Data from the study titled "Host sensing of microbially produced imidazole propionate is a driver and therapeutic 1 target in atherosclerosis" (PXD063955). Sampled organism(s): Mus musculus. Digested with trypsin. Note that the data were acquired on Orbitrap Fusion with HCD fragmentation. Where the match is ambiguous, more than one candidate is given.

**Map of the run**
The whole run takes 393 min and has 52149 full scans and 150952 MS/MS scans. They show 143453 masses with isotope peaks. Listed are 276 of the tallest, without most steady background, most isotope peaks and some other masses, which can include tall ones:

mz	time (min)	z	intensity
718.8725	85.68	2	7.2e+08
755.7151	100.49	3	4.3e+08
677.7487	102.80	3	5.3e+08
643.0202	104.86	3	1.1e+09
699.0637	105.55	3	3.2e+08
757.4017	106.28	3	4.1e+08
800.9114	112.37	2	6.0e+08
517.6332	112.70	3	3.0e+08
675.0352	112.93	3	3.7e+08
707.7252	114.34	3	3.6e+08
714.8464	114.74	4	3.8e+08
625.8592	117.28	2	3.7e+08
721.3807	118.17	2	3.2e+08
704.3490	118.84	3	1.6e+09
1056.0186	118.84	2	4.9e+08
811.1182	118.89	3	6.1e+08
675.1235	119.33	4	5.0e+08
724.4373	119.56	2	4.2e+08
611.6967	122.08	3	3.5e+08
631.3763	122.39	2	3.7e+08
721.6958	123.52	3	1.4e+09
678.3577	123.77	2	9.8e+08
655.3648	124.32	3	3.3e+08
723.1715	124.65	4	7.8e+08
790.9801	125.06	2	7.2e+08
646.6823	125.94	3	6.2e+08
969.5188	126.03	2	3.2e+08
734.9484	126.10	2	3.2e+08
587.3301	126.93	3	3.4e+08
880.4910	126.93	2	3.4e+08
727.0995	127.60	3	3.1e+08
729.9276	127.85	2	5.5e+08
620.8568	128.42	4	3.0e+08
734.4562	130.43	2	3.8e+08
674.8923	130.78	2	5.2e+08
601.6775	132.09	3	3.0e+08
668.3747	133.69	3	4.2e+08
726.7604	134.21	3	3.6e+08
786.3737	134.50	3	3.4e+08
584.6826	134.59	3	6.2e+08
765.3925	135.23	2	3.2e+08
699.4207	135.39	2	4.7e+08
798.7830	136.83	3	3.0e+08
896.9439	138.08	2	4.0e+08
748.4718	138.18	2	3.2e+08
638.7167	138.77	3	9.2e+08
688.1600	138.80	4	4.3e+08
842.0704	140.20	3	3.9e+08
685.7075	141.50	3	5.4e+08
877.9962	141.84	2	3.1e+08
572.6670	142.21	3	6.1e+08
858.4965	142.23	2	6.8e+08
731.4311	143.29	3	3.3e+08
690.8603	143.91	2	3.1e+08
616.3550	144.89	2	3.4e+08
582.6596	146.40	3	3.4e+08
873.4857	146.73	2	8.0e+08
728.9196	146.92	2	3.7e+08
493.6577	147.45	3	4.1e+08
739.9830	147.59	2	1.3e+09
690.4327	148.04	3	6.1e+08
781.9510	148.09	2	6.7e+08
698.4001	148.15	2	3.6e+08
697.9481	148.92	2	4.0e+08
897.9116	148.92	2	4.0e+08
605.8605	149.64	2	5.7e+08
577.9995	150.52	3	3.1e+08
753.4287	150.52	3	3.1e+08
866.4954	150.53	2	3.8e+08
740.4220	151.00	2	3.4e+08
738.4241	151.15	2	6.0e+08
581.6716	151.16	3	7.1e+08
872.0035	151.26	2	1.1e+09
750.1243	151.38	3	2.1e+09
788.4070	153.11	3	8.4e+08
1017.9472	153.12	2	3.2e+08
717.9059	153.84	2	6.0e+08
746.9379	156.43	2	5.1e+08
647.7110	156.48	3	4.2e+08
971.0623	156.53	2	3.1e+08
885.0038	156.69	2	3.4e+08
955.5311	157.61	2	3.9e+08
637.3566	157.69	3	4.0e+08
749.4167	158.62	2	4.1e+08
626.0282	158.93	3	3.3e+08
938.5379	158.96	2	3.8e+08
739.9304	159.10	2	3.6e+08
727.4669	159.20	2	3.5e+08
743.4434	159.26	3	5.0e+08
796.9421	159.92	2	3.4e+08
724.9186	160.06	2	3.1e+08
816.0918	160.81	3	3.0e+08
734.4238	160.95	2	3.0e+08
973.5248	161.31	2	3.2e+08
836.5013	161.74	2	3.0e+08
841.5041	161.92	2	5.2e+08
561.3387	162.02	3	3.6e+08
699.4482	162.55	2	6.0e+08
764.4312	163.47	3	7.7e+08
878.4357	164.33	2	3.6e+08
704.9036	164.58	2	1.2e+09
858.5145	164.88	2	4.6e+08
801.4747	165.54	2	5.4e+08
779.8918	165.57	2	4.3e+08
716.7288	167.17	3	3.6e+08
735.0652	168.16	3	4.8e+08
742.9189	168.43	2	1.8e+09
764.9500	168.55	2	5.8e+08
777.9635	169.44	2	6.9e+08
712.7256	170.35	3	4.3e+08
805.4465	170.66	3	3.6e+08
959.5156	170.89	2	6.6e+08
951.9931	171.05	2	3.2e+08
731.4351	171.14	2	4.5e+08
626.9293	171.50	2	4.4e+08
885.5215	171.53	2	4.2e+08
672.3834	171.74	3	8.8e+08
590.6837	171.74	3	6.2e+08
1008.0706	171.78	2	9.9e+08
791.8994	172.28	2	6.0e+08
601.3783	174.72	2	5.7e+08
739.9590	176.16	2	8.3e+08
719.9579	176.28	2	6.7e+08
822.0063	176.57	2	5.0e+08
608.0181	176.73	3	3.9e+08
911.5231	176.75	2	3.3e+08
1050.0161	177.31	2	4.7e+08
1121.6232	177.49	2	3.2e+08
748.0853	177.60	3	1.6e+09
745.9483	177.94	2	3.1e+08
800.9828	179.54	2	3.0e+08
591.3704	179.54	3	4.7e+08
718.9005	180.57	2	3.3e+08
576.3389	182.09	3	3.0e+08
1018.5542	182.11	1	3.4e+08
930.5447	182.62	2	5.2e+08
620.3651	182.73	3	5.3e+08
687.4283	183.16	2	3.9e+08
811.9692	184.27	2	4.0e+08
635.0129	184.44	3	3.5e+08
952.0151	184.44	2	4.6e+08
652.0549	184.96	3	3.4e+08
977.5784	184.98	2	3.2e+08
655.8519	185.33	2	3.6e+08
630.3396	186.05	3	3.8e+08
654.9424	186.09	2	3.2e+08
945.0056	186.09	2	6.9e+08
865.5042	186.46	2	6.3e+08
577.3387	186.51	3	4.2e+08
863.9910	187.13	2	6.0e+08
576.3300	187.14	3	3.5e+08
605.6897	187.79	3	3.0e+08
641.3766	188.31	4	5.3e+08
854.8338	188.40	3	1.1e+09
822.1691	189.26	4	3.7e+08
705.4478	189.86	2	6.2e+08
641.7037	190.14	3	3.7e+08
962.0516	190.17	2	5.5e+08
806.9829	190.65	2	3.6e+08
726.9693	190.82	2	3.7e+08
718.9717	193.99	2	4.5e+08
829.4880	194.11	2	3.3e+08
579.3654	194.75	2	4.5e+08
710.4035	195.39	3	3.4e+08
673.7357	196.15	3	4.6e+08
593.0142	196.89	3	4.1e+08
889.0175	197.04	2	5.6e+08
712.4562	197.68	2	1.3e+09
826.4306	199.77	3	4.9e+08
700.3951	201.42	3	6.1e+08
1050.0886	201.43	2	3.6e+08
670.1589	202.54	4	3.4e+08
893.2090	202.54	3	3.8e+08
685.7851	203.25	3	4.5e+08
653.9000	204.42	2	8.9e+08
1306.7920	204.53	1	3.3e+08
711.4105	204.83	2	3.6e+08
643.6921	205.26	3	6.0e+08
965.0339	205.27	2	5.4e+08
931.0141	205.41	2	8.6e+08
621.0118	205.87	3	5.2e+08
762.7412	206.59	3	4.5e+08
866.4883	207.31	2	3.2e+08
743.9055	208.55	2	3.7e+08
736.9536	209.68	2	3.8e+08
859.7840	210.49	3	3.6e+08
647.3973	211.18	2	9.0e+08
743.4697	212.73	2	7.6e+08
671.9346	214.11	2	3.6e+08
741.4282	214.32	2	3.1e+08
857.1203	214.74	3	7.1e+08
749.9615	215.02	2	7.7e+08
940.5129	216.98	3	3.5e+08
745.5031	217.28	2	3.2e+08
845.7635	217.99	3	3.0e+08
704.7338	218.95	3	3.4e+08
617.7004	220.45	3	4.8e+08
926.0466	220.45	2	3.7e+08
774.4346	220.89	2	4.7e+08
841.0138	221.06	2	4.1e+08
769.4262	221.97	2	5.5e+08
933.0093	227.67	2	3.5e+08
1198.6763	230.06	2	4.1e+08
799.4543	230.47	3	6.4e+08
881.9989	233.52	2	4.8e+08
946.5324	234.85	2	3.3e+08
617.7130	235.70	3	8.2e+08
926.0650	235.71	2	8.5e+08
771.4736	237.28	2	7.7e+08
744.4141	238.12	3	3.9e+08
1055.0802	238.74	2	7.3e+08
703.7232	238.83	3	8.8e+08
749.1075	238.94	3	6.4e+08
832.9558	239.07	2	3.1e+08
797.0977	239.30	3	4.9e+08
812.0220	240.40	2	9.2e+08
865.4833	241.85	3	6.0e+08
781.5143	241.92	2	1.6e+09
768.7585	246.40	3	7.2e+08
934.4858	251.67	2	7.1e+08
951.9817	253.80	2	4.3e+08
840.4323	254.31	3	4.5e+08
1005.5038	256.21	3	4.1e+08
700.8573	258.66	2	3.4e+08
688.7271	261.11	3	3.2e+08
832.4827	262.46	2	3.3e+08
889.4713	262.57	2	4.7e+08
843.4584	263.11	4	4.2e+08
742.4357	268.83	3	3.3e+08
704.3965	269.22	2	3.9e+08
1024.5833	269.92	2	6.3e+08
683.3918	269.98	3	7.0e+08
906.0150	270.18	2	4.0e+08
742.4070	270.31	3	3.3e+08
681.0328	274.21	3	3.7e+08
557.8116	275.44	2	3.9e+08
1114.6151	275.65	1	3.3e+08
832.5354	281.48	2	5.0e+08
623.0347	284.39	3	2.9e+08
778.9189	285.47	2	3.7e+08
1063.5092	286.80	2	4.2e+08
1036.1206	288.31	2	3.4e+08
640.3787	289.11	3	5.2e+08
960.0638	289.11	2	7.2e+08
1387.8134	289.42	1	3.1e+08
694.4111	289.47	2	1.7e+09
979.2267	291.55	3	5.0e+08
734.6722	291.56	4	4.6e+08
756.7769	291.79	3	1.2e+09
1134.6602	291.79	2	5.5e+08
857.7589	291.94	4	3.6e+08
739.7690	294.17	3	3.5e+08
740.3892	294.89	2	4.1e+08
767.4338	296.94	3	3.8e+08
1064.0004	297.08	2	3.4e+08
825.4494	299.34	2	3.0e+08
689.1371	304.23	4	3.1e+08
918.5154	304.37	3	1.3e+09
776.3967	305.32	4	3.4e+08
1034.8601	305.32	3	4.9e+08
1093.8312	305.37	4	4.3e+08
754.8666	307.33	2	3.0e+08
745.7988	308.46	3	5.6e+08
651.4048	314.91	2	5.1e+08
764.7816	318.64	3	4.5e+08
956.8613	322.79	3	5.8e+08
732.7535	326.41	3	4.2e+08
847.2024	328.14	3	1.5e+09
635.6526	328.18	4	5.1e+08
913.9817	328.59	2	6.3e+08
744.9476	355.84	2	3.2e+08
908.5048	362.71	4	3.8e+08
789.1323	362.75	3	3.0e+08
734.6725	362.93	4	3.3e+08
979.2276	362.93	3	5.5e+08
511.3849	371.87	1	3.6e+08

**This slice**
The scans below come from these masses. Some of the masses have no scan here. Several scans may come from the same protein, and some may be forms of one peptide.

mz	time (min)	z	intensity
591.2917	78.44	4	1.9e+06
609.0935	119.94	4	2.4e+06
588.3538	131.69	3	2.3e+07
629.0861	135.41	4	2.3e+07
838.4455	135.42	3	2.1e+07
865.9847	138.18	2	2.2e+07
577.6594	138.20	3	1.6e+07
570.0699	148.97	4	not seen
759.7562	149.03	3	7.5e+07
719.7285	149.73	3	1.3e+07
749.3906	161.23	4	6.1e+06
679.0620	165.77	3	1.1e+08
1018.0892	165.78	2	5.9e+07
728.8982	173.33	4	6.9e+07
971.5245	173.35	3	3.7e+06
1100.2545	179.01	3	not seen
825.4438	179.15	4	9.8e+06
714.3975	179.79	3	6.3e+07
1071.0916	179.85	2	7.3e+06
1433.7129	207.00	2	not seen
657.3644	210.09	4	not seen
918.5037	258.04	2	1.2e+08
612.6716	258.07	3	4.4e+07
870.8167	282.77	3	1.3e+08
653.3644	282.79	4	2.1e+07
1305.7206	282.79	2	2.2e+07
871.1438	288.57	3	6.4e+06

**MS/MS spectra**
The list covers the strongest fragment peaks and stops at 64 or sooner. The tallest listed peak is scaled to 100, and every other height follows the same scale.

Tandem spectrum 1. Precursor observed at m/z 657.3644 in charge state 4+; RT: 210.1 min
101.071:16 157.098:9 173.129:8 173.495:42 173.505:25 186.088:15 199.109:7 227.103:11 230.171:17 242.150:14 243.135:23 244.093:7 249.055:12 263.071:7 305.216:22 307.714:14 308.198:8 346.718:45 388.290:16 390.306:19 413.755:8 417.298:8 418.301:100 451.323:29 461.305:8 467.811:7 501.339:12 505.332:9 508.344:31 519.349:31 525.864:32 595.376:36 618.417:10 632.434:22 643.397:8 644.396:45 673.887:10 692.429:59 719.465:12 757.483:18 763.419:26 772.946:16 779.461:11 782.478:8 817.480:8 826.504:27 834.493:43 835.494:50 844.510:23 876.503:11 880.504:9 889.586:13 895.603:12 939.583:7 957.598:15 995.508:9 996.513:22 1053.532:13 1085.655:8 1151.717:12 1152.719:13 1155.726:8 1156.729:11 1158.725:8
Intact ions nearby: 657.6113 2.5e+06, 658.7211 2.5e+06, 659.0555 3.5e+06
Fragment matches:
y1+ +K(tmtpro) 451.32
y2+ +G 508.34
y3+ +S 595.38
y4+ +P 692.43
y4++ 346.72
y5+ +S 779.46
y6+ +T 880.50
b1+ +(tmtpro)-I 418.30
b3+ +PE 644.40
b4+ +I 757.48
b5+ +S 844.51
b6+ +I 957.60
b7+ +Q 1085.66
b5-H2O+ 826.50
b6-H2O+ 939.58
a1+ 390.31
immonium Q 101.07
intact tag 305.22
Assignment: (tmtpro)-IPEISIQDM(ox)TAQVTSPSGK(tmtpro)
Estimated confidence: 99%

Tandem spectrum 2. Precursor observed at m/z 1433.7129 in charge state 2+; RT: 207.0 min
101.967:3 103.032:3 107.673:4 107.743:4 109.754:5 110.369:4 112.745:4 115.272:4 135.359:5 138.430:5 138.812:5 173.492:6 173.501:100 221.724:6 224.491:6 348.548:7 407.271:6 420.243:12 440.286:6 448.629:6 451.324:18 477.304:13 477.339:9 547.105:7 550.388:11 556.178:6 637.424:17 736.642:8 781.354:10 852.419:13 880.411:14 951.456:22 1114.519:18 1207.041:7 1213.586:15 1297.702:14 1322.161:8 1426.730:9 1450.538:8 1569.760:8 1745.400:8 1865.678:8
Fragment matches:
y1+ +K(tmtpro) 451.32
y2+ +V 550.39
y3+ +S 637.42
y9+ 1297.70
y10+ +E 1426.73
b1+ +(tmtpro)-D 420.24
b5+ 781.35
b6+ +V 880.41
b7+ +A 951.46
b8+ +Y 1114.52
b9+ +V 1213.59
b12+ +VQE 1569.76
a6+ 852.42
Assignment: (tmtpro)-DGSC(cam)GVAYVVQEPGDYEVSVK(tmtpro)
Estimated confidence: 90%

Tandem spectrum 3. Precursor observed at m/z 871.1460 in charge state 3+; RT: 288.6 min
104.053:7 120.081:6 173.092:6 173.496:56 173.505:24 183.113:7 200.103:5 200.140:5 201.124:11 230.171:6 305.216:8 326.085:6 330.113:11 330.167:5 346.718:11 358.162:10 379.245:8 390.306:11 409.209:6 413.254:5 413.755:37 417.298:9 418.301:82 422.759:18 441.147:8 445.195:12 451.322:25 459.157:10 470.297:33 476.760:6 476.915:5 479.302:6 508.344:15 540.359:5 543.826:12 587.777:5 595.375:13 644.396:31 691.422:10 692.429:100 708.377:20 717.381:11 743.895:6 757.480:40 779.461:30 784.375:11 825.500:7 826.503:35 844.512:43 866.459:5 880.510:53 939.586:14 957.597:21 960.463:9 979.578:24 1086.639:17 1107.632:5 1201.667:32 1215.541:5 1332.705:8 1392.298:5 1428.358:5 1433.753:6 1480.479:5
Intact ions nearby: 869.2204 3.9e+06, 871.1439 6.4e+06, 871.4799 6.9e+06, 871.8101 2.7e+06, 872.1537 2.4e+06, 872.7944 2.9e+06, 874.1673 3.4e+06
Against scan 1, this peptide measures about 15.01 Da lighter. Recurring here: scan 1's b6+, y1+, y2+, y3+, y4+, y4++, y5+ and y6+.
Fragment matches:
y1+ +K(tmtpro) 451.32
y2+ +G 508.34
y3+ +S 595.38
y4+ +P 692.43
y4++ 346.72
y5+ +S 779.46
y6+ +T 880.51
y7+ +V 979.58
y8+ +Q 1107.63
b1+ +(tmtpro)-I 418.30
b3+ +PE 644.40
b4+ +I 757.48
b5+ +S 844.51
b6+ +I 957.60
b7+ +Q(deam) 1086.64
b8+ +D 1201.67
b9+ +M 1332.71
b10+ +T 1433.75
b5-H2O+ 826.50
b6-H2O+ 939.59
a1+ 390.31
TA internal 173.09
IS-H2O internal 183.11
AQ internal 200.10
IS internal 201.12
EIS internal 330.17
IQ(deam)D internal 358.16
SIQ(deam)D internal 445.20
immonium M 104.05
intact tag 305.22
Assignment: (tmtpro)-IPEISIQ(deam)DMTAQVTSPSGK(tmtpro)
Estimated confidence: 99%

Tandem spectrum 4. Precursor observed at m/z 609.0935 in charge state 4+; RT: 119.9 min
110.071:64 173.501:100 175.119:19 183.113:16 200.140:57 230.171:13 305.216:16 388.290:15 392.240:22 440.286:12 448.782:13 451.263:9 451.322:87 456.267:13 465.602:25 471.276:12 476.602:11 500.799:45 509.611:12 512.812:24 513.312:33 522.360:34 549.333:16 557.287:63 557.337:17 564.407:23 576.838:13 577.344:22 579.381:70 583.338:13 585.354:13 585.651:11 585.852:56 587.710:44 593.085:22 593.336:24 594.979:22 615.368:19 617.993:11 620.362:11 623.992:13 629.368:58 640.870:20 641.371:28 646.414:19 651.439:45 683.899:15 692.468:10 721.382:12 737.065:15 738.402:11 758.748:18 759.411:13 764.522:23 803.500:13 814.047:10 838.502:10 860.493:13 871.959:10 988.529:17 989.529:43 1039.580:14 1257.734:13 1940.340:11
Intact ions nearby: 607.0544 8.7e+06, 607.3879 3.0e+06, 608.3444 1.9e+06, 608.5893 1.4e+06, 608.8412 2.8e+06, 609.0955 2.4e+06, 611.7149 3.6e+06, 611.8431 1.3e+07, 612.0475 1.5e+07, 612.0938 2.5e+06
Fragment matches:
y1+ +K(tmtpro) 451.32
y2+ +L 564.41
y3+ +S 651.44
y4+ +L 764.52
y6+ +C(cam)D 1039.58
b7++ 500.80
b8++ +I 557.34
b9++ +G 585.85
b10+ +S 1257.73
b10++ 629.37
b11+++ +H 465.60
b13+++ +C(cam)D 557.29
b14+++ +L 594.98
b15+++ +S 623.99
b9-NH3++ 577.34
b10-H2O++ 620.36
immonium H 110.07
intact tag 305.22
Assignment: (tmtpro)-RAPSVANIGSHC(cam)DLSLK(tmtpro)
Estimated confidence: 99%

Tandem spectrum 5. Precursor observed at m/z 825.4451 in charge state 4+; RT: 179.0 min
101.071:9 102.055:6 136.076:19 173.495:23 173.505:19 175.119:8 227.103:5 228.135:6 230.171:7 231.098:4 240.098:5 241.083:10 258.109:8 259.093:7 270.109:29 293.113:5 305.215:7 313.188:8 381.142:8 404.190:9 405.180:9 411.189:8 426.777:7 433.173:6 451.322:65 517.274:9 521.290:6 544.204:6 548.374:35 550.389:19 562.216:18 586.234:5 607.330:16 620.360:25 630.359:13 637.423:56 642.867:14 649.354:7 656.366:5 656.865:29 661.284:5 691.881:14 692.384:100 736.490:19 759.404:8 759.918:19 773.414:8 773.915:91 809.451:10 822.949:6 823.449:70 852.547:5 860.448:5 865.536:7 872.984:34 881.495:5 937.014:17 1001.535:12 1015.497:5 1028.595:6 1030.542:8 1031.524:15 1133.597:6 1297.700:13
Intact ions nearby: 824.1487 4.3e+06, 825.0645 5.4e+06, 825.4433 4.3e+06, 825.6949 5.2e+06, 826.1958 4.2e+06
Relative to scan 2, this peptide measures about 432.34 Da heavier. Recurring here: scan 2's y1+, y2+, y3+ and y9+.
Fragment matches:
y1+ +K(tmtpro) 451.32
y2+ +V 550.39
y3+ +S 637.42
y4+ +V 736.49
y5+ +E 865.54
y6+ +Y 1028.60
y9+ +PGD 1297.70
y9++ 649.35
b2+ +(tmtpro)-K(tmtpro)D 852.55
b2++ 426.78
b6++ 607.33
b7++ +V 656.87
b8++ +A 692.38
b9++ +Y 773.92
b10++ +V 823.45
b11++ +V 872.98
b12++ +Q 937.01
b13++ +E 1001.54
EP internal 227.10
VQ internal 228.14
QE-H2O internal 240.10
QE internal 258.11
PGD internal 270.11
YE internal 293.11
PGDY internal 433.17
PGDYE internal 562.22
PGDYEV internal 661.28
immonium Q 101.07
immonium E 102.06
immonium Y 136.08
intact tag 305.22
Assignment: (tmtpro)-K(tmtpro)DGSC(cam)GVAYVVQEPGDYEVSVK(tmtpro)
Estimated confidence: 99%

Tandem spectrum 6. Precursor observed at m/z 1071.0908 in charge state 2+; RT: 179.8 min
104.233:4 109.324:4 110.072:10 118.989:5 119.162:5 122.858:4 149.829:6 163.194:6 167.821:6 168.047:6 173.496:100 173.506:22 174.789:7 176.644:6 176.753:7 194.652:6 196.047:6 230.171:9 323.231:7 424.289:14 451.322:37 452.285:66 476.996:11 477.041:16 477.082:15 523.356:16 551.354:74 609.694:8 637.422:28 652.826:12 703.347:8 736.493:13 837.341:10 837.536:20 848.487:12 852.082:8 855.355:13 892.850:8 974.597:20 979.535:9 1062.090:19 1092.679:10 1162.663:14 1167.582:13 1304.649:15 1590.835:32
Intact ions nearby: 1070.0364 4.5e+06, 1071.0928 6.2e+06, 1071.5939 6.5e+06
Fragment matches:
y1+ +K(tmtpro) 451.32
y3+ +SV 637.42
y4+ +V 736.49
y5+ +T 837.54
y6+ +H 974.60
y8+ +GM 1162.66
y12+ 1590.84
b1+ +(tmtpro)-F 452.29
b2+ +V 551.35
b5+ +PAE 848.49
b6+ +M 979.54
b8+ +GM 1167.58
b9+ +H 1304.65
b9++ 652.83
b10++ +T 703.35
a1+ 424.29
a2+ 523.36
p-H2O++ 1062.09
immonium H 110.07
Assignment: (tmtpro)-FVPAEMGMHTVSVK(tmtpro)
Estimated confidence: 99%

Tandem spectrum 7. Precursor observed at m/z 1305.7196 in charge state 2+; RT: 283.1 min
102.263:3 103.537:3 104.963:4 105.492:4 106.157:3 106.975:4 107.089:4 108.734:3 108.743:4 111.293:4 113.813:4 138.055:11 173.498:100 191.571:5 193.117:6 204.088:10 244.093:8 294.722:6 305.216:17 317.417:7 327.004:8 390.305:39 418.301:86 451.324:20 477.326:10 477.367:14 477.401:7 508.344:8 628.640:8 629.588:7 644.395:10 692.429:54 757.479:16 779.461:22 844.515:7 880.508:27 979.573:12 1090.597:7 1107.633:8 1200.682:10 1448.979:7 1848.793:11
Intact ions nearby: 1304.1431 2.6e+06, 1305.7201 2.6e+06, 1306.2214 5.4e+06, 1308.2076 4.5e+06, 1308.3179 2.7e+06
Relative to scan 3, this peptide measures about 0.99 Da lighter. Recurring here: scan 3's b5+, y1+, y2+, y4+, y5+, y6+, y7+ and y8+. Shifted by that mass: scan 3's b8+ to 1200.68.
Fragment matches:
y1+ +K(tmtpro) 451.32
y2+ +G 508.34
y4+ +PS 692.43
y5+ +S 779.46
y6+ +T 880.51
y7+ +V 979.57
y8+ +Q 1107.63
b1+ +(tmtpro)-I 418.30
b3+ +PE 644.40
b4+ +I 757.48
b5+ +S 844.52
b8+ +IQD 1200.68
a1+ 390.31
QD internal 244.09
intact tag 305.22
Assignment: (tmtpro)-IPEISIQDMTAQVTSPSGK(tmtpro)
Estimated confidence: 99%

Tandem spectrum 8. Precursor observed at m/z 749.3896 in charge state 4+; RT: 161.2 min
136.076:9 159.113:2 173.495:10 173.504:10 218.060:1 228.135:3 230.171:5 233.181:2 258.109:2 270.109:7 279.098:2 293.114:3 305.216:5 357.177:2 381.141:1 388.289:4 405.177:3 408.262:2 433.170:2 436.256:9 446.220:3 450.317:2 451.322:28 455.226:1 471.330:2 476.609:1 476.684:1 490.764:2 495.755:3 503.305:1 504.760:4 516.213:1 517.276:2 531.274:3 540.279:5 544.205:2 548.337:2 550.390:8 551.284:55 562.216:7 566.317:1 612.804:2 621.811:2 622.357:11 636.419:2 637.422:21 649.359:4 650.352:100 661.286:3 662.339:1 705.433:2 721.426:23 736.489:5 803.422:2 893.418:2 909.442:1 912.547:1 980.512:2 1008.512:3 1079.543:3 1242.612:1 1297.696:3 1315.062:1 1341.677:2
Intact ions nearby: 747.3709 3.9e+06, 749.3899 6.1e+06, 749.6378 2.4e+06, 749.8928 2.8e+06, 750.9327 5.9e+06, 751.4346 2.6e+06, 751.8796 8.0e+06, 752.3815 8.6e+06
Against scan 5, this peptide measures about 304.22 Da lighter. Shared peaks include scan 5's y1+, y2+, y3+, y4+, y9+ and y9++. Shifted by that mass, divided by the ion's charge: that scan's b2+ to 548.34, b6++ to 455.23, b7++ to 504.76, b8++ to 540.28, b9++ to 621.81.
Fragment matches:
y1+ +K(tmtpro) 451.32
y2+ +V 550.39
y3+ +S 637.42
y4+ +V 736.49
y9+ 1297.70
y9++ 649.36
b2+ +K(tmtpro)D 548.34
b6+ 909.44
b6++ 455.23
b7+ +V 1008.51
b7++ 504.76
b8+ +A 1079.54
b8++ 540.28
b9+ +Y 1242.61
b9++ 621.81
b10+ +V 1341.68
b6-H2O++ 446.22
b7-H2O++ 495.76
b8-H2O++ 531.27
b9-H2O++ 612.80
b10-H2O++ 662.34
a7+ 980.51
GVA internal 228.14
PGD internal 270.11
VQE internal 357.18
PGDY internal 433.17
PGDYE internal 562.22
PGDYEV internal 661.29
immonium Y 136.08
intact tag 305.22
Assignment: K(tmtpro)DGSC(cam)GVAYVVQEPGDYEVSVK(tmtpro)
Estimated confidence: 90%
Lower-ranked matches: (tmtpro)-KDGSC(cam)GVAYVVQEPGDYEVSVK(tmtpro) [10%]

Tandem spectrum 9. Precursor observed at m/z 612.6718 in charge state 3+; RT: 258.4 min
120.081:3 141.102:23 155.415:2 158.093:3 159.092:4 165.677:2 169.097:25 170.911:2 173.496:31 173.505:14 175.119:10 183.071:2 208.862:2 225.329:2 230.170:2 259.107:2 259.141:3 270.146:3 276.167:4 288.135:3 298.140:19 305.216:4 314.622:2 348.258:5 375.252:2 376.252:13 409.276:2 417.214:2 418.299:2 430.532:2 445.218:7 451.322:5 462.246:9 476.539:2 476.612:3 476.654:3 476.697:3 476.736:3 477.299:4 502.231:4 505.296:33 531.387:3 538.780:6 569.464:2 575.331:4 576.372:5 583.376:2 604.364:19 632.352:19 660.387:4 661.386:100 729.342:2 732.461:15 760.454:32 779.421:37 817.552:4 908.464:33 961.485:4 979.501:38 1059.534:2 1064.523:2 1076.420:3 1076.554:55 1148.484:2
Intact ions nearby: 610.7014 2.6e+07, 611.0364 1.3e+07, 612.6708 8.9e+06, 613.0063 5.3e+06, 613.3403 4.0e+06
Fragment matches:
y1+ +R 175.12
y2+ +T 276.17
y3+ +W 462.25
y4+ +I 575.33
y5+ +G 632.35
y6+ +F 779.42
y7+ +E 908.46
y8+ +A 979.50
y9+ +P 1076.55
y9++ 538.78
b1+ +(tmtpro)-A 376.25
b2+ +E 505.30
b3+ +V 604.36
b4+ +G 661.39
b5+ +V 760.45
y1-NH3+ 158.09
y2-NH3+ 259.14
y3-NH3+ 445.22
y8-H2O+ 961.49
y9-NH3+ 1059.53
a1+ 348.26
a2+ 477.30
a3+ 576.37
a5+ 732.46
PA-CO internal 141.10
PA internal 169.10
WT internal 288.14
PAE internal 298.14
PAEFG internal 502.23
immonium F 120.08
immonium W 159.09
intact tag 305.22
Assignment: (tmtpro)-AEVGVPAEFGIWTR
Estimated confidence: 99%

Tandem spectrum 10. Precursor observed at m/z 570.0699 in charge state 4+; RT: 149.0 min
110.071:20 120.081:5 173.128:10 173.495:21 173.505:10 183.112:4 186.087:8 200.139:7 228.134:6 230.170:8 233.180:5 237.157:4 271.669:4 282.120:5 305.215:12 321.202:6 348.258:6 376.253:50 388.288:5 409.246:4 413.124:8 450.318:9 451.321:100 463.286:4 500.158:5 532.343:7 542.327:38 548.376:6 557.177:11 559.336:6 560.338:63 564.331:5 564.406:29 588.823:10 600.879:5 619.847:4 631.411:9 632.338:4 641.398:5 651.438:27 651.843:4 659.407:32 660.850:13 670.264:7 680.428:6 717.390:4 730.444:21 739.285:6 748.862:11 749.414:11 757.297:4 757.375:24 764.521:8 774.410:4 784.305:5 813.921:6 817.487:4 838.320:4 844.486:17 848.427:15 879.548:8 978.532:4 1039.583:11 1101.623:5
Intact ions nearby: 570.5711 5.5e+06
Against scan 4, this peptide measures about 156.09 Da lighter. The peaks in common include that scan's y1+, y2+, y3+, y4+ and y6+. Shifted by that mass: scan 4's b10+ to 1101.62 (b9+ here).
Fragment matches:
y1+ +K(tmtpro) 451.32
y2+ +L 564.41
y3+ +S 651.44
y4+ +L 764.52
y5+ +D 879.55
y6+ +C(cam) 1039.58
y7++ +H 588.82
y8++ +S 632.34
y9++ +G 660.85
y10++ +I 717.39
y11++ +N 774.41
b1+ +(tmtpro)-A 376.25
b3+ +PS 560.34
b4+ +V 659.41
b5+ +A 730.44
b6+ +N 844.49
b9+ +IGS 1101.62
b10++ +H 619.85
b12++ +C(cam)D 757.38
b13++ +L 813.92
y9-H2O++ 651.84
b3-H2O+ 542.33
b4-H2O+ 641.40
b12-NH3++ 748.86
b14-H2O++ 848.43
a1+ 348.26
a3+ 532.34
a4+ 631.41
AN internal 186.09
NI-CO internal 200.14
NI internal 228.13
GSH internal 282.12
HC(cam)D internal 413.12
SHC(cam)D internal 500.16
immonium H 110.07
intact tag 305.22
Assignment: (tmtpro)-APSVANIGSHC(cam)DLSLK(tmtpro)
Estimated confidence: 99%

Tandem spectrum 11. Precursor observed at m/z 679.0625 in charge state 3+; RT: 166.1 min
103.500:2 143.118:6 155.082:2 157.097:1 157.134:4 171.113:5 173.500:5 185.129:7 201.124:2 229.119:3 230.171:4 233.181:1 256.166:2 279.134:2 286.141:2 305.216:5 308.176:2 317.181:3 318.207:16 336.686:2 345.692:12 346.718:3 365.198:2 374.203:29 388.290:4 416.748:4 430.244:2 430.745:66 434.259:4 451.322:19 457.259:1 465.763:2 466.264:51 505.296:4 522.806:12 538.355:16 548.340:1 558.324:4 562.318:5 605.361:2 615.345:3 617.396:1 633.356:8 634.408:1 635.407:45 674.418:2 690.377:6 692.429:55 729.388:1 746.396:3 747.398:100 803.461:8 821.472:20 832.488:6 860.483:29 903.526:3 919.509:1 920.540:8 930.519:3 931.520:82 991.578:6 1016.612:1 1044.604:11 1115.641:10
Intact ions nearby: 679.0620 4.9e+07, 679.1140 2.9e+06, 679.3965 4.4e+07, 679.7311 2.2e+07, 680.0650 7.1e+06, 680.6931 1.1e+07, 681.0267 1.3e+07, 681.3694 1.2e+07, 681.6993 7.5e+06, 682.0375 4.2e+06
Fragment matches:
y1+ +K(tmtpro) 451.32
y2+ +S 538.36
y3+ +P 635.41
y3++ 318.21
y4+ +G 692.43
y4++ 346.72
y5+ +E 821.47
y6+ +V 920.54
y7+ +A 991.58
b1+ +(tmtpro)-E 434.26
b2+ +A 505.30
b3+ +G 562.32
b4+ +A 633.36
b5+ +G 690.38
b6+ +G 747.40
b7+ +L 860.48
b8+ +A 931.52
b9+ +I 1044.60
b10+ +A 1115.64
y3-H2O+ 617.40
y4-H2O+ 674.42
y5-H2O+ 803.46
b4-H2O+ 615.35
b6-H2O+ 729.39
a4+ 605.36
a7+ 832.49
a8+ 903.53
a9+ 1016.61
GL-CO internal 143.12
GP internal 155.08
LA-CO internal 157.13
GL internal 171.11
LA internal 185.13
VE-CO internal 201.12
VE internal 229.12
AIA internal 256.17
VEG internal 286.14
intact tag 305.22
Assignment: (tmtpro)-EAGAGGLAIAVEGPSK(tmtpro)
Estimated confidence: 99%

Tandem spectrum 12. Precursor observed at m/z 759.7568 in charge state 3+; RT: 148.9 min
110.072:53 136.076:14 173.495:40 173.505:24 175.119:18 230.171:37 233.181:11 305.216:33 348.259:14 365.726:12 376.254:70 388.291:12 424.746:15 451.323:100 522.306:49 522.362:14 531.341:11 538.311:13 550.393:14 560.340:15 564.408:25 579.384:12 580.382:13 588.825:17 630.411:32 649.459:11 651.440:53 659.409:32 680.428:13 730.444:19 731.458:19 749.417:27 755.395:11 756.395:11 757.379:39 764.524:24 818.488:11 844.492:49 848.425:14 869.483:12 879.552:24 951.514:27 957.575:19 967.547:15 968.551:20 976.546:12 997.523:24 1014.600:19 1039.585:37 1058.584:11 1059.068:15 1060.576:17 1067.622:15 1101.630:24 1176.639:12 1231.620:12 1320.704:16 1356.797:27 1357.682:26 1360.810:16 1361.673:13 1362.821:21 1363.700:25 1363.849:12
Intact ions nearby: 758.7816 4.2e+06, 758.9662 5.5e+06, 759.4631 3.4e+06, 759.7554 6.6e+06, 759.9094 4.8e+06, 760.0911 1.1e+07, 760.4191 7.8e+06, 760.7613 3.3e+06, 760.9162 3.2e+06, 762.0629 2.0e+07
Same neutral mass as scan 10, in a different charge state and at about the same time. Shared peaks include that scan's b12++, y1+, y2+, y3+, y4+, y5+, y6+ and y7++.
Fragment matches:
y1+ +K(tmtpro) 451.32
y2+ +L 564.41
y3+ +S 651.44
y4+ +L 764.52
y5+ +D 879.55
y6+ +C(cam) 1039.59
y7+ +H 1176.64
y7++ 588.83
y9+ +GS 1320.70
y15++ 951.51
b1+ +(tmtpro)-A 376.25
b3+ +PS 560.34
b4+ +V 659.41
b5+ +A 730.44
b6+ +N 844.49
b7+ +I 957.58
b8+ +G 1014.60
b9+ +S 1101.63
b12++ +HC(cam)D 757.38
b14-H2O++ 848.43
a1+ 348.26
immonium H 110.07
intact tag 305.22
Assignment: (tmtpro)-APSVANIGSHC(cam)DLSLK(tmtpro)
Estimated confidence: 99%

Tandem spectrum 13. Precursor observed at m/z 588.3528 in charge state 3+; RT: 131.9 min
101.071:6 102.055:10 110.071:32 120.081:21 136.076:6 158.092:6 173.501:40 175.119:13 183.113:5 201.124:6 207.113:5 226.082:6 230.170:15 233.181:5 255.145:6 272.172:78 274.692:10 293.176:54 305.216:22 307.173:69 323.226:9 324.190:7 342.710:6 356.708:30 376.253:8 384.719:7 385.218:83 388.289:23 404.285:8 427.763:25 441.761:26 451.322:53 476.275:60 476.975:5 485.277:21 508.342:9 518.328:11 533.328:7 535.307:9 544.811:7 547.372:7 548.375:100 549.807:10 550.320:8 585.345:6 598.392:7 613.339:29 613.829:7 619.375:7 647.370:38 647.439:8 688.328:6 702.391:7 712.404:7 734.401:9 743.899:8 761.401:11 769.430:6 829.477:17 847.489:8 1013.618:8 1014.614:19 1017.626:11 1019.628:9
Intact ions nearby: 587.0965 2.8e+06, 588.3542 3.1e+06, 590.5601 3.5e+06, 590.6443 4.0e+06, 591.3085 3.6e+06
Fragment matches:
y1+ +K(tmtpro) 451.32
y2+ +P 548.38
y2++ 274.69
y3+ +V 647.44
b3+ +(tmtpro)-NGH 613.34
b3++ 307.17
b4+ +V 712.40
b4++ 356.71
b5+ +G 769.43
b5++ 385.22
b6++ +I 441.76
b7++ +S 485.28
b8-H2O++ 549.81
a3+ 585.35
IS-H2O internal 183.11
IS internal 201.12
immonium H 110.07
immonium F 120.08
intact tag 305.22
Assignment: (tmtpro)-NGHVGISFVPK(tmtpro)
Estimated confidence: 99%

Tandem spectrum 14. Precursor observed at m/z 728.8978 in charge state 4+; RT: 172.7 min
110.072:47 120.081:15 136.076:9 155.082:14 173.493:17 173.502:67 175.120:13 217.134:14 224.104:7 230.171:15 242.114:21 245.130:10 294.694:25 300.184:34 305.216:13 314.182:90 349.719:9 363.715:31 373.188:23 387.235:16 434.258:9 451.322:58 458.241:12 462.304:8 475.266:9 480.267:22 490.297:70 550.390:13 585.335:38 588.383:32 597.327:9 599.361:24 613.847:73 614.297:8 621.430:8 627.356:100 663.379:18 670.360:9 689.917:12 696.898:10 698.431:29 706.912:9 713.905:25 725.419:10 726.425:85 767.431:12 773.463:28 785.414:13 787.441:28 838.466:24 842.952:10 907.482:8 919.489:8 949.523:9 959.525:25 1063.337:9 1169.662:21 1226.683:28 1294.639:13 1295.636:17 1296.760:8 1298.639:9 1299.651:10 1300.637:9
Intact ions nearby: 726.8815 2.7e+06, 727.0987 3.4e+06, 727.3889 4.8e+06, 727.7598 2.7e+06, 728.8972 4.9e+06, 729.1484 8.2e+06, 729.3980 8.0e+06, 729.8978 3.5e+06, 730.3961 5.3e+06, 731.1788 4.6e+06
Fragment matches:
y1+ +K(tmtpro) 451.32
y2+ +H 588.38
y2++ 294.69
y5+ +GGA 773.46
y5++ 387.24
y7+ +GE 959.53
y7++ 480.27
y9+ +PL 1169.66
y9++ 585.34
y10+ +G 1226.68
y10++ 613.85
y11++ +V 663.38
y12++ +T 713.91
y13++ +F 787.44
b2+ +(tmtpro)-GQ 490.30
b3+ +H 627.36
b3++ 314.18
b4+ +V 726.43
b4++ 363.72
b10++ 670.36
y4-H2O+ 698.43
y14-NH3++ 842.95
b7-H2O+ 949.52
b7-H2O++ 475.27
b9-H2O++ 597.33
b12-H2O++ 785.41
a2+ 462.30
a3+ 599.36
PG internal 155.08
PF-CO internal 217.13
PGS-H2O internal 224.10
PGS internal 242.11
PF internal 245.13
PFQ internal 373.19
PGSPFQ internal 614.30
immonium H 110.07
immonium F 120.08
intact tag 305.22
Assignment: (tmtpro)-GQHVPGSPFQFTVGPLGEGGAHK(tmtpro)
Estimated confidence: 99%

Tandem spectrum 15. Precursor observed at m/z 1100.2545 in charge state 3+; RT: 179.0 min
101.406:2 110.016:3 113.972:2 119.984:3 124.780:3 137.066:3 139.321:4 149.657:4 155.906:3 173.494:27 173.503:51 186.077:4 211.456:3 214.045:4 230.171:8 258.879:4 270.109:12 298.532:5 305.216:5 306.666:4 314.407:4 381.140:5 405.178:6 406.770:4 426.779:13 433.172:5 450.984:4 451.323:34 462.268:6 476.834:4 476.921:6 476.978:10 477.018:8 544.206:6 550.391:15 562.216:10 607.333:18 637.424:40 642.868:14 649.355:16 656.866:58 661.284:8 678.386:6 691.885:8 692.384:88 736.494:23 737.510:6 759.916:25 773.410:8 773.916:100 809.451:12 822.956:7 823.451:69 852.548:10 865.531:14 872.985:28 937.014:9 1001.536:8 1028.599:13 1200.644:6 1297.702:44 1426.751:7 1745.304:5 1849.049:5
Same neutral mass as scan 5, at another charge and at about the same time. Shared peaks include scan 5's y1+, y2+, y3+, y4+, y5+, y6+, y9+ and y9++.
Fragment matches:
y1+ +K(tmtpro) 451.32
y2+ +V 550.39
y3+ +S 637.42
y4+ +V 736.49
y5+ +E 865.53
y6+ +Y 1028.60
y8+ +GD 1200.64
y9+ +P 1297.70
y9++ 649.36
y10+ +E 1426.75
b2+ +(tmtpro)-K(tmtpro)D 852.55
b2++ 426.78
b6++ 607.33
b7++ +V 656.87
b8++ +A 692.38
b9++ +Y 773.92
b10++ +V 823.45
b11++ +V 872.99
b12++ +Q 937.01
b13++ +E 1001.54
PGD internal 270.11
PGDY internal 433.17
PGDYE internal 562.22
PGDYEV internal 661.28
intact tag 305.22
Assignment: (tmtpro)-K(tmtpro)DGSC(cam)GVAYVVQEPGDYEVSVK(tmtpro)
Estimated confidence: 99%

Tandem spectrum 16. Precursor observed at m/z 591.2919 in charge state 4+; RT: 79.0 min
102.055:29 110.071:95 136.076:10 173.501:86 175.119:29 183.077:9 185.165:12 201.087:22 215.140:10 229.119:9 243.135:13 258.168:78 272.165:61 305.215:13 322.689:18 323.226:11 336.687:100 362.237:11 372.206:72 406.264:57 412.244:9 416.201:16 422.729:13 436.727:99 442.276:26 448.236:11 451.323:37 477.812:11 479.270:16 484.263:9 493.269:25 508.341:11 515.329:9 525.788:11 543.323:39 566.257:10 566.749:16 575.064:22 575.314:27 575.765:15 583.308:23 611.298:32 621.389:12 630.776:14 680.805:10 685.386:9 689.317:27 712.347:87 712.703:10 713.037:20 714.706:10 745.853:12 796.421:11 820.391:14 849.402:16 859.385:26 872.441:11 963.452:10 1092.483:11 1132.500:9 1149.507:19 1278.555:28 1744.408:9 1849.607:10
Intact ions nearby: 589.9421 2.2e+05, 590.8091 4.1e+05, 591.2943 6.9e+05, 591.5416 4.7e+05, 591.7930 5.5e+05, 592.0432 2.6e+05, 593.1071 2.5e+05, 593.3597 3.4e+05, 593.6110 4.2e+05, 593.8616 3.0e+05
Fragment matches:
y1+ +R 175.12
y3+ +C(cam)I 448.24
y4+ +Y 611.30
y5+ +T 712.35
y6+ +H 849.40
y7+ +N 963.45
y9+ +GE 1149.51
y10+ +E 1278.56
y11++ +V 689.32
y12++ +I 745.85
b1+ +(tmtpro)-T 406.26
b2+ +H 543.32
b2++ 272.17
b3++ +E 336.69
b4++ +A 372.21
b5+ +E 872.44
b5++ 436.73
b6++ +I 493.27
y6-H2O++ 416.20
y9-H2O++ 566.26
y9-NH3++ 566.75
y10-H2O++ 630.78
y11-NH3++ 680.81
b6-H2O++ 484.26
a2+ 515.33
EA-H2O internal 183.08
EA internal 201.09
EI-CO internal 215.14
VE internal 229.12
EI internal 243.14
immonium E 102.06
immonium H 110.07
immonium Y 136.08
intact tag 305.22
Assignment: (tmtpro)-THEAEIVEGENHTYC(cam)IR
Estimated confidence: 99%

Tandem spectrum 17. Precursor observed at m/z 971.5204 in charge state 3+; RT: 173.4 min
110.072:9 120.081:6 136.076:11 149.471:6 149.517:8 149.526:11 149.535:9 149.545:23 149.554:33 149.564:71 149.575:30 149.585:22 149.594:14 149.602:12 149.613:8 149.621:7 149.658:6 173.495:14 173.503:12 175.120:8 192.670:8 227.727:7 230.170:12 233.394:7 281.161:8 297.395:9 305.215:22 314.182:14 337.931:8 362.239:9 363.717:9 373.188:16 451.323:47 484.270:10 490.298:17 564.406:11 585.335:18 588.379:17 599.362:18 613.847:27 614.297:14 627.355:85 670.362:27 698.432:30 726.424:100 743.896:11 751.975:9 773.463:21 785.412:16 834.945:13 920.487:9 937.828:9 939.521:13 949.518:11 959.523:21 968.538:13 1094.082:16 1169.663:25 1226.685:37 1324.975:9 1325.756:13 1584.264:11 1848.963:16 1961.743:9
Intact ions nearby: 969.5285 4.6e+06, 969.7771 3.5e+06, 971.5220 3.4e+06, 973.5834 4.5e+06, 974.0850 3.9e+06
Same neutral mass as scan 14, at another charge. Recurring here: that scan's y1+, y2+, y5+, y7+, y9+, y9++, y10+ and y10++.
Fragment matches:
y1+ +K(tmtpro) 451.32
y2+ +H 588.38
y5+ +GGA 773.46
y7+ +GE 959.52
y9+ +PL 1169.66
y9++ 585.34
y10+ +G 1226.69
y10++ 613.85
y11+ +V 1325.76
y19++ 1094.08
b1+ +(tmtpro)-G 362.24
b2+ +Q 490.30
b3+ +H 627.36
b3++ 314.18
b4+ +V 726.42
b4++ 363.72
b7++ +PGS 484.27
b10++ +PFQ 670.36
b11++ +F 743.90
y4-H2O+ 698.43
b7-H2O+ 949.52
b12-H2O++ 785.41
b13-H2O++ 834.95
b16-H2O++ 968.54
a3+ 599.36
PFQ internal 373.19
PGSPFQ internal 614.30
immonium H 110.07
immonium F 120.08
intact tag 305.22
Assignment: (tmtpro)-GQHVPGSPFQFTVGPLGEGGAHK(tmtpro)
Estimated confidence: 90%

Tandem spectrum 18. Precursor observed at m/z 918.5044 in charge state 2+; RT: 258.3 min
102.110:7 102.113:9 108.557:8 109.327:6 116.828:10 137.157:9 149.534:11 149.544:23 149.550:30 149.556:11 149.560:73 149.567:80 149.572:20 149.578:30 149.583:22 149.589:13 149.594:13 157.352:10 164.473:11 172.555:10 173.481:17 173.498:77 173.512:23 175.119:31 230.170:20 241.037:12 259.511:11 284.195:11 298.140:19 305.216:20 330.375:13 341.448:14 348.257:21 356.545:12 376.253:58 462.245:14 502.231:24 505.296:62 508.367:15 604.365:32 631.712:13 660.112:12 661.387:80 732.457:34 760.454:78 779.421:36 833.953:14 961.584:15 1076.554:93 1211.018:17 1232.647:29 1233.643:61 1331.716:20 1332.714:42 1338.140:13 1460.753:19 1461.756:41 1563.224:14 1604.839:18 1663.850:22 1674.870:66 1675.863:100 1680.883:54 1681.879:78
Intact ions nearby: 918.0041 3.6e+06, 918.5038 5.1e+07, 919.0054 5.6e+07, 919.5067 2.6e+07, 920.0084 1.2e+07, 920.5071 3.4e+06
Same neutral mass as scan 9, at another charge and at about the same time. Shared peaks include scan 9's b2+, b3+, b4+, b5+, y1+, y3+, y6+ and y9+.
Fragment matches:
y1+ +R 175.12
y3+ +WT 462.25
y6+ +FGI 779.42
y9+ +PAE 1076.55
y11+ +GV 1232.65
y12+ +V 1331.72
y13+ +E 1460.75
b1+ +(tmtpro)-A 376.25
b2+ +E 505.30
b3+ +V 604.37
b4+ +G 661.39
b5+ +V 760.45
a1+ 348.26
a5+ 732.46
PAE internal 298.14
PAEFG internal 502.23
intact tag 305.22
Assignment: (tmtpro)-AEVGVPAEFGIWTR
Estimated confidence: 99%

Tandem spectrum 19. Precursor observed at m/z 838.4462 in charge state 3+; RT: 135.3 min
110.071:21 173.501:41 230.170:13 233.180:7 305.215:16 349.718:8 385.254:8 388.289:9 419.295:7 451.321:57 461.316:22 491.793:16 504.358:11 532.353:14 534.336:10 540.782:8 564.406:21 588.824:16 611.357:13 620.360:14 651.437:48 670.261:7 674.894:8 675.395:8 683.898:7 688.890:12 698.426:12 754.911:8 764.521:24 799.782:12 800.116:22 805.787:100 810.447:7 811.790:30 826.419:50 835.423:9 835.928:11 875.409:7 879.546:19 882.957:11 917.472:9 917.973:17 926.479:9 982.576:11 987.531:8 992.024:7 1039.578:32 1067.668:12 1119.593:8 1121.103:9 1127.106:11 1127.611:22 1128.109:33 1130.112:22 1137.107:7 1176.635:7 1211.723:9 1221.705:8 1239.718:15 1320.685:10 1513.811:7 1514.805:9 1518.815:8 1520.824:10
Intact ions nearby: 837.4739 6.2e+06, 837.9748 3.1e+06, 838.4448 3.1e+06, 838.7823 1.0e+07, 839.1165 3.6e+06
Against scan 4, this peptide measures about 79.97 Da heavier. The peaks in common include that scan's y1+, y2+, y3+, y4+ and y6+. Shifted by that mass, divided by the ion's charge: scan 4's b7++ to 540.78.
Fragment matches:
y1+ +K(tmtpro) 451.32
y2+ +L 564.41
y3+ +S 651.44
y4+ +L 764.52
y5+ +D 879.55
y6+ +C(cam) 1039.58
y7+ +H 1176.64
y7++ 588.82
y9+ +GS 1320.69
b1+ +(tmtpro)-R 461.32
b2+ +A 532.35
b7++ 540.78
b13++ 875.41
b4-H3PO4+ 698.43
b4-H3PO4++ 349.72
b7-H3PO4+ 982.58
b7-H3PO4++ 491.79
b10-H3PO4+ 1239.72
b10-H3PO4++ 620.36
b11-H3PO4++ 688.89
b13-H3PO4++ 826.42
b14-H3PO4++ 882.96
b15-H3PO4++ 926.48
a2+ 504.36
p-H3PO4+++ 805.79
immonium H 110.07
intact tag 305.22
Assignment: (tmtpro)-RAPS(ph)VANIGSHC(cam)DLSLK(tmtpro)
Estimated confidence: 98%

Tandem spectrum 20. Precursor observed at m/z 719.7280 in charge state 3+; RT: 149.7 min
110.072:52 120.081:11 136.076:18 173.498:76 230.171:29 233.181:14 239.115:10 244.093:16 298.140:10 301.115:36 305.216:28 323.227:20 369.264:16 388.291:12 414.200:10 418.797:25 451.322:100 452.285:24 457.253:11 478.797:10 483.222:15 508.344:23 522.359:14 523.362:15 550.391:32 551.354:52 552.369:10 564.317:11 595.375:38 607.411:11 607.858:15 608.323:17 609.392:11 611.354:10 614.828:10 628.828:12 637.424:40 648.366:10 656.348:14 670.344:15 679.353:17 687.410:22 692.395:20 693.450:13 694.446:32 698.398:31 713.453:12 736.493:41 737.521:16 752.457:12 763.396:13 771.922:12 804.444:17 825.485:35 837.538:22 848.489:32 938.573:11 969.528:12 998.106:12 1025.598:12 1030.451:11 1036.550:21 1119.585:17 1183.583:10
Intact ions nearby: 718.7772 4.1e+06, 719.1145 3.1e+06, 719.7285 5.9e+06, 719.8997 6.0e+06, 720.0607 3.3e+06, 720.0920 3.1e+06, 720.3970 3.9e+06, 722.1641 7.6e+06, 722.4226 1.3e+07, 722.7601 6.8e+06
Relative to scan 6, this peptide measures about 16.00 Da heavier. The peaks in common include that scan's b1+, b2+, b5+, y1+, y3+, y4+ and y5+. Moved by the same mass: scan 6's b8+ to 1183.58.
Fragment matches:
y1+ +K(tmtpro) 451.32
y2+ +V 550.39
y3+ +S 637.42
y4+ +V 736.49
y5+ +T 837.54
b1+ +(tmtpro)-F 452.29
b2+ +V 551.35
b5+ +PAE 848.49
b7+ +MG 1036.55
b8+ +M(ox) 1183.58
y6-H2O++ 478.80
b8-CH4SO+ 1119.59
a2+ 523.36
p-CH4SO+++ 698.40
PAE internal 298.14
immonium H 110.07
immonium F 120.08
intact tag 305.22
Assignment: (tmtpro)-FVPAEMGM(ox)HTVSVK(tmtpro)
Estimated confidence: 90%
Lower-ranked matches: (tmtpro)-FVPAEM(ox)GMHTVSVK(tmtpro) [5%]

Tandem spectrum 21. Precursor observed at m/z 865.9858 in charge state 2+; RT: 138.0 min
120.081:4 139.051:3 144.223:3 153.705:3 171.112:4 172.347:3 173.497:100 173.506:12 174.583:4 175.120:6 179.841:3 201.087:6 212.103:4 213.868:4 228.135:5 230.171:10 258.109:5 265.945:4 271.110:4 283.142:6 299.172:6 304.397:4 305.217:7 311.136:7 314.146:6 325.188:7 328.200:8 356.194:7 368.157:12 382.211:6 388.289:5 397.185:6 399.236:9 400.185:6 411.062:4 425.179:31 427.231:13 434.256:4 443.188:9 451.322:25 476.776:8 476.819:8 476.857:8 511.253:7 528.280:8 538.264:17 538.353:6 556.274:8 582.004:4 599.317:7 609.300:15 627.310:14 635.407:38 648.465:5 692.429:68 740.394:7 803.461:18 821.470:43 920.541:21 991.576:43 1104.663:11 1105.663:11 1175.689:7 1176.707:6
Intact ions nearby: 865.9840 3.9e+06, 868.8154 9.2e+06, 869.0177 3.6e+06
Against scan 11, the neutral mass is about 304.21 Da lighter. Shared peaks include scan 11's y1+, y2+, y3+, y4+, y5+, y6+ and y7+. Shifted by that mass: that scan's b2+ to 201.09, b3+ to 258.11, b6+ to 443.19, b7+ to 556.27, b8+ to 627.31.
Fragment matches:
y1+ +K(tmtpro) 451.32
y2+ +S 538.35
y3+ +P 635.41
y4+ +G 692.43
y5+ +E 821.47
y6+ +V 920.54
y7+ +A 991.58
y8+ +I 1104.66
y9+ +A 1175.69
b2+ +EA 201.09
b3+ +G 258.11
b6+ +AGG 443.19
b7+ +L 556.27
b8+ +A 627.31
b9+ +I 740.39
y5-H2O+ 803.46
b4-H2O+ 311.14
b5-H2O+ 368.16
b6-H2O+ 425.18
b7-H2O+ 538.26
b8-H2O+ 609.30
a7+ 528.28
a8+ 599.32
GL internal 171.11
GGL internal 228.14
AGGL internal 299.17
intact tag 305.22
y8+ isotope 1105.66
Assignment: EAGAGGLAIAVEGPSK(tmtpro)
Estimated confidence: 99%

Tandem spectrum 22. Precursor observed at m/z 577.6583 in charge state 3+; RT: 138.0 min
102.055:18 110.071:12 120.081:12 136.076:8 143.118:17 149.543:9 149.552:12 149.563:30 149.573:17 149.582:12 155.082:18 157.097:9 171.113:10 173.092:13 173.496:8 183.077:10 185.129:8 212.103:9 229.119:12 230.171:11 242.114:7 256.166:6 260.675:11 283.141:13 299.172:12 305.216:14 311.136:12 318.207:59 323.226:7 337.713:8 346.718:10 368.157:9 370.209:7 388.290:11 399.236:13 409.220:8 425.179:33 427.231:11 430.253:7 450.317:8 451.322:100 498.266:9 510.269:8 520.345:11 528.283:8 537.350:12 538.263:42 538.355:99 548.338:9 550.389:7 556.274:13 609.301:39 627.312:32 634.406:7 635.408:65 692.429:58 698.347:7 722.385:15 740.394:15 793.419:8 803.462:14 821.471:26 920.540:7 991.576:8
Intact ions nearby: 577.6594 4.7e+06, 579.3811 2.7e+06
Same neutral mass as scan 21, in a different charge state and at about the same time. Recurring here: scan 21's b9+, y1+, y2+, y3+, y4+, y5+, y6+ and y7+.
Fragment matches:
y1+ +K(tmtpro) 451.32
y2+ +S 538.36
y3+ +P 635.41
y3++ 318.21
y4+ +G 692.43
y4++ 346.72
y5+ +E 821.47
y6+ +V 920.54
y7+ +A 991.58
b7+ 556.27
b8+ +A 627.31
b9+ +I 740.39
y2-H2O+ 520.35
y2-H2O++ 260.68
y4-H2O++ 337.71
y5-H2O+ 803.46
b2-H2O+ 183.08
b4-H2O+ 311.14
b5-H2O+ 368.16
b6-H2O+ 425.18
b7-H2O+ 538.26
b8-H2O+ 609.30
b9-H2O+ 722.39
b10-H2O+ 793.42
a1+ 102.06
a2+ 173.09
a7+ 528.28
GL-CO internal 143.12
GP internal 155.08
GL internal 171.11
LA internal 185.13
VE internal 229.12
GPS internal 242.11
AIA internal 256.17
AGGL internal 299.17
intact tag 305.22
Assignment: EAGAGGLAIAVEGPSK(tmtpro)
Estimated confidence: 99%

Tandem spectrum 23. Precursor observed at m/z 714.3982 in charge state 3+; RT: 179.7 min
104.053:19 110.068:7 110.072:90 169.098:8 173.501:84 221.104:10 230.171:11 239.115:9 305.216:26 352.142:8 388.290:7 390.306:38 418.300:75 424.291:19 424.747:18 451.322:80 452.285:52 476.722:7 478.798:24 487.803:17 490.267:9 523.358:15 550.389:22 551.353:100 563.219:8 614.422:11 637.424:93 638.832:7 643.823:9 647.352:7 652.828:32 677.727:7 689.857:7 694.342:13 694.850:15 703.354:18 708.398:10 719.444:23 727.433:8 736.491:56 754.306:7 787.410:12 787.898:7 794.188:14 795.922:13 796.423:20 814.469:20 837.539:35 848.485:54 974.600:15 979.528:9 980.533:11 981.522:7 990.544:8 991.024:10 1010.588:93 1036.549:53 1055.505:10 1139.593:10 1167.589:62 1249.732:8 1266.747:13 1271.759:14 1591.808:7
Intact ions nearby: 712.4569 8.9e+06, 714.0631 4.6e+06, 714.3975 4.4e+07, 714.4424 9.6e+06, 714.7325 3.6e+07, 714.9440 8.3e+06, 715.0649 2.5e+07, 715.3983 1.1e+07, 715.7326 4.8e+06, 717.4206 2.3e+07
The same neutral mass as scan 6, at another charge and at about the same time. The peaks in common include that scan's b8+, b9++, b10++, y1+, y3+, y4+, y5+ and y6+.
Fragment matches:
y1+ +K(tmtpro) 451.32
y2+ +V 550.39
y3+ +S 637.42
y4+ +V 736.49
y5+ +T 837.54
y6+ +H 974.60
y6++ 487.80
y9++ +MGM 647.35
y12++ +PAE 795.92
b1+ +(tmtpro)-F 452.29
b2+ +V 551.35
b4+ +PA 719.44
b5+ +E 848.49
b6+ +M 979.53
b7+ +G 1036.55
b8+ +M 1167.59
b9++ +H 652.83
b10++ +T 703.35
b12+ +VS 1591.81
y6-H2O++ 478.80
b9-H2O++ 643.82
b10-H2O++ 694.34
a1+ 424.29
a2+ 523.36
a8+ 1139.59
p-H2O+++ 708.40
PA internal 169.10
HT-H2O internal 221.10
HT internal 239.12
immonium M 104.05
immonium H 110.07
intact tag 305.22
b10-H2O++ isotope 694.85
y12++ isotope 796.42
b6+ isotope 980.53
Assignment: (tmtpro)-FVPAEMGMHTVSVK(tmtpro)
Estimated confidence: 99%

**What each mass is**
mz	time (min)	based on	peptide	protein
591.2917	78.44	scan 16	(tmtpro)-THEAEIVEGENHTYC(cam)IR	Flna
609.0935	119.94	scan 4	(tmtpro)-RAPSVANIGSHC(cam)DLSLK(tmtpro)	Flna
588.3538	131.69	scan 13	(tmtpro)-NGHVGISFVPK(tmtpro)	Flna
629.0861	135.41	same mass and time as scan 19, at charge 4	(tmtpro)-RAPS(ph)VANIGSHC(cam)DLSLK(tmtpro)	Flna
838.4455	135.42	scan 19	(tmtpro)-RAPS(ph)VANIGSHC(cam)DLSLK(tmtpro)	Flna
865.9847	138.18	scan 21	EAGAGGLAIAVEGPSK(tmtpro)	Flna
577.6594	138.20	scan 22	EAGAGGLAIAVEGPSK(tmtpro)	Flna
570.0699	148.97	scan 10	(tmtpro)-APSVANIGSHC(cam)DLSLK(tmtpro)	Flna
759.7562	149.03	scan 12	(tmtpro)-APSVANIGSHC(cam)DLSLK(tmtpro)	Flna
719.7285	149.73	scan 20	(tmtpro)-FVPAEMGM(ox)HTVSVK(tmtpro) (site uncertain)	Flna
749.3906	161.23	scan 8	K(tmtpro)DGSC(cam)GVAYVVQEPGDYEVSVK(tmtpro) (site uncertain)	Flna
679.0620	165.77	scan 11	(tmtpro)-EAGAGGLAIAVEGPSK(tmtpro)	Flna
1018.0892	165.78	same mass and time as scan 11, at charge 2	(tmtpro)-EAGAGGLAIAVEGPSK(tmtpro)	Flna
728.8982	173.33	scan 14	(tmtpro)-GQHVPGSPFQFTVGPLGEGGAHK(tmtpro)	Flna (or a close relative)
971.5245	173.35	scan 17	(tmtpro)-GQHVPGSPFQFTVGPLGEGGAHK(tmtpro)	Flna (or a close relative)
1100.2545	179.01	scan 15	(tmtpro)-K(tmtpro)DGSC(cam)GVAYVVQEPGDYEVSVK(tmtpro)	Flna
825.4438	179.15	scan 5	(tmtpro)-K(tmtpro)DGSC(cam)GVAYVVQEPGDYEVSVK(tmtpro)	Flna
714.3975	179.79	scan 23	(tmtpro)-FVPAEMGMHTVSVK(tmtpro)	Flna
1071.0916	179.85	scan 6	(tmtpro)-FVPAEMGMHTVSVK(tmtpro)	Flna
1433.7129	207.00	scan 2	(tmtpro)-DGSC(cam)GVAYVVQEPGDYEVSVK(tmtpro)	Flna
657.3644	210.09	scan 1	(tmtpro)-IPEISIQDM(ox)TAQVTSPSGK(tmtpro)	Flna
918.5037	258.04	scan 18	(tmtpro)-AEVGVPAEFGIWTR	Flna
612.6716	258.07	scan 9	(tmtpro)-AEVGVPAEFGIWTR	Flna
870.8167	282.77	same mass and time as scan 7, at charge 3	(tmtpro)-IPEISIQDMTAQVTSPSGK(tmtpro)	Flna
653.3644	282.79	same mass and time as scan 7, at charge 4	(tmtpro)-IPEISIQDMTAQVTSPSGK(tmtpro)	Flna
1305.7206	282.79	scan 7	(tmtpro)-IPEISIQDMTAQVTSPSGK(tmtpro)	Flna
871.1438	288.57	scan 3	(tmtpro)-IPEISIQ(deam)DMTAQVTSPSGK(tmtpro)	Flna

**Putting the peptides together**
- Scans 1, 2, 3, 4, 5, 6, 7, 8, 9, 10, 11, 12, 13, 14, 15, 16, 17, 18, 19, 20, 21, 22 and 23: 11 peptides of Filamin-A (Flna, Q8BTM8). These scans cover residues 2004-2014, 2149-2215, 2218-2240, 2251-2280 and 2289-2310 of its 2647 residues. 1 of the peptides could also come from a close relative.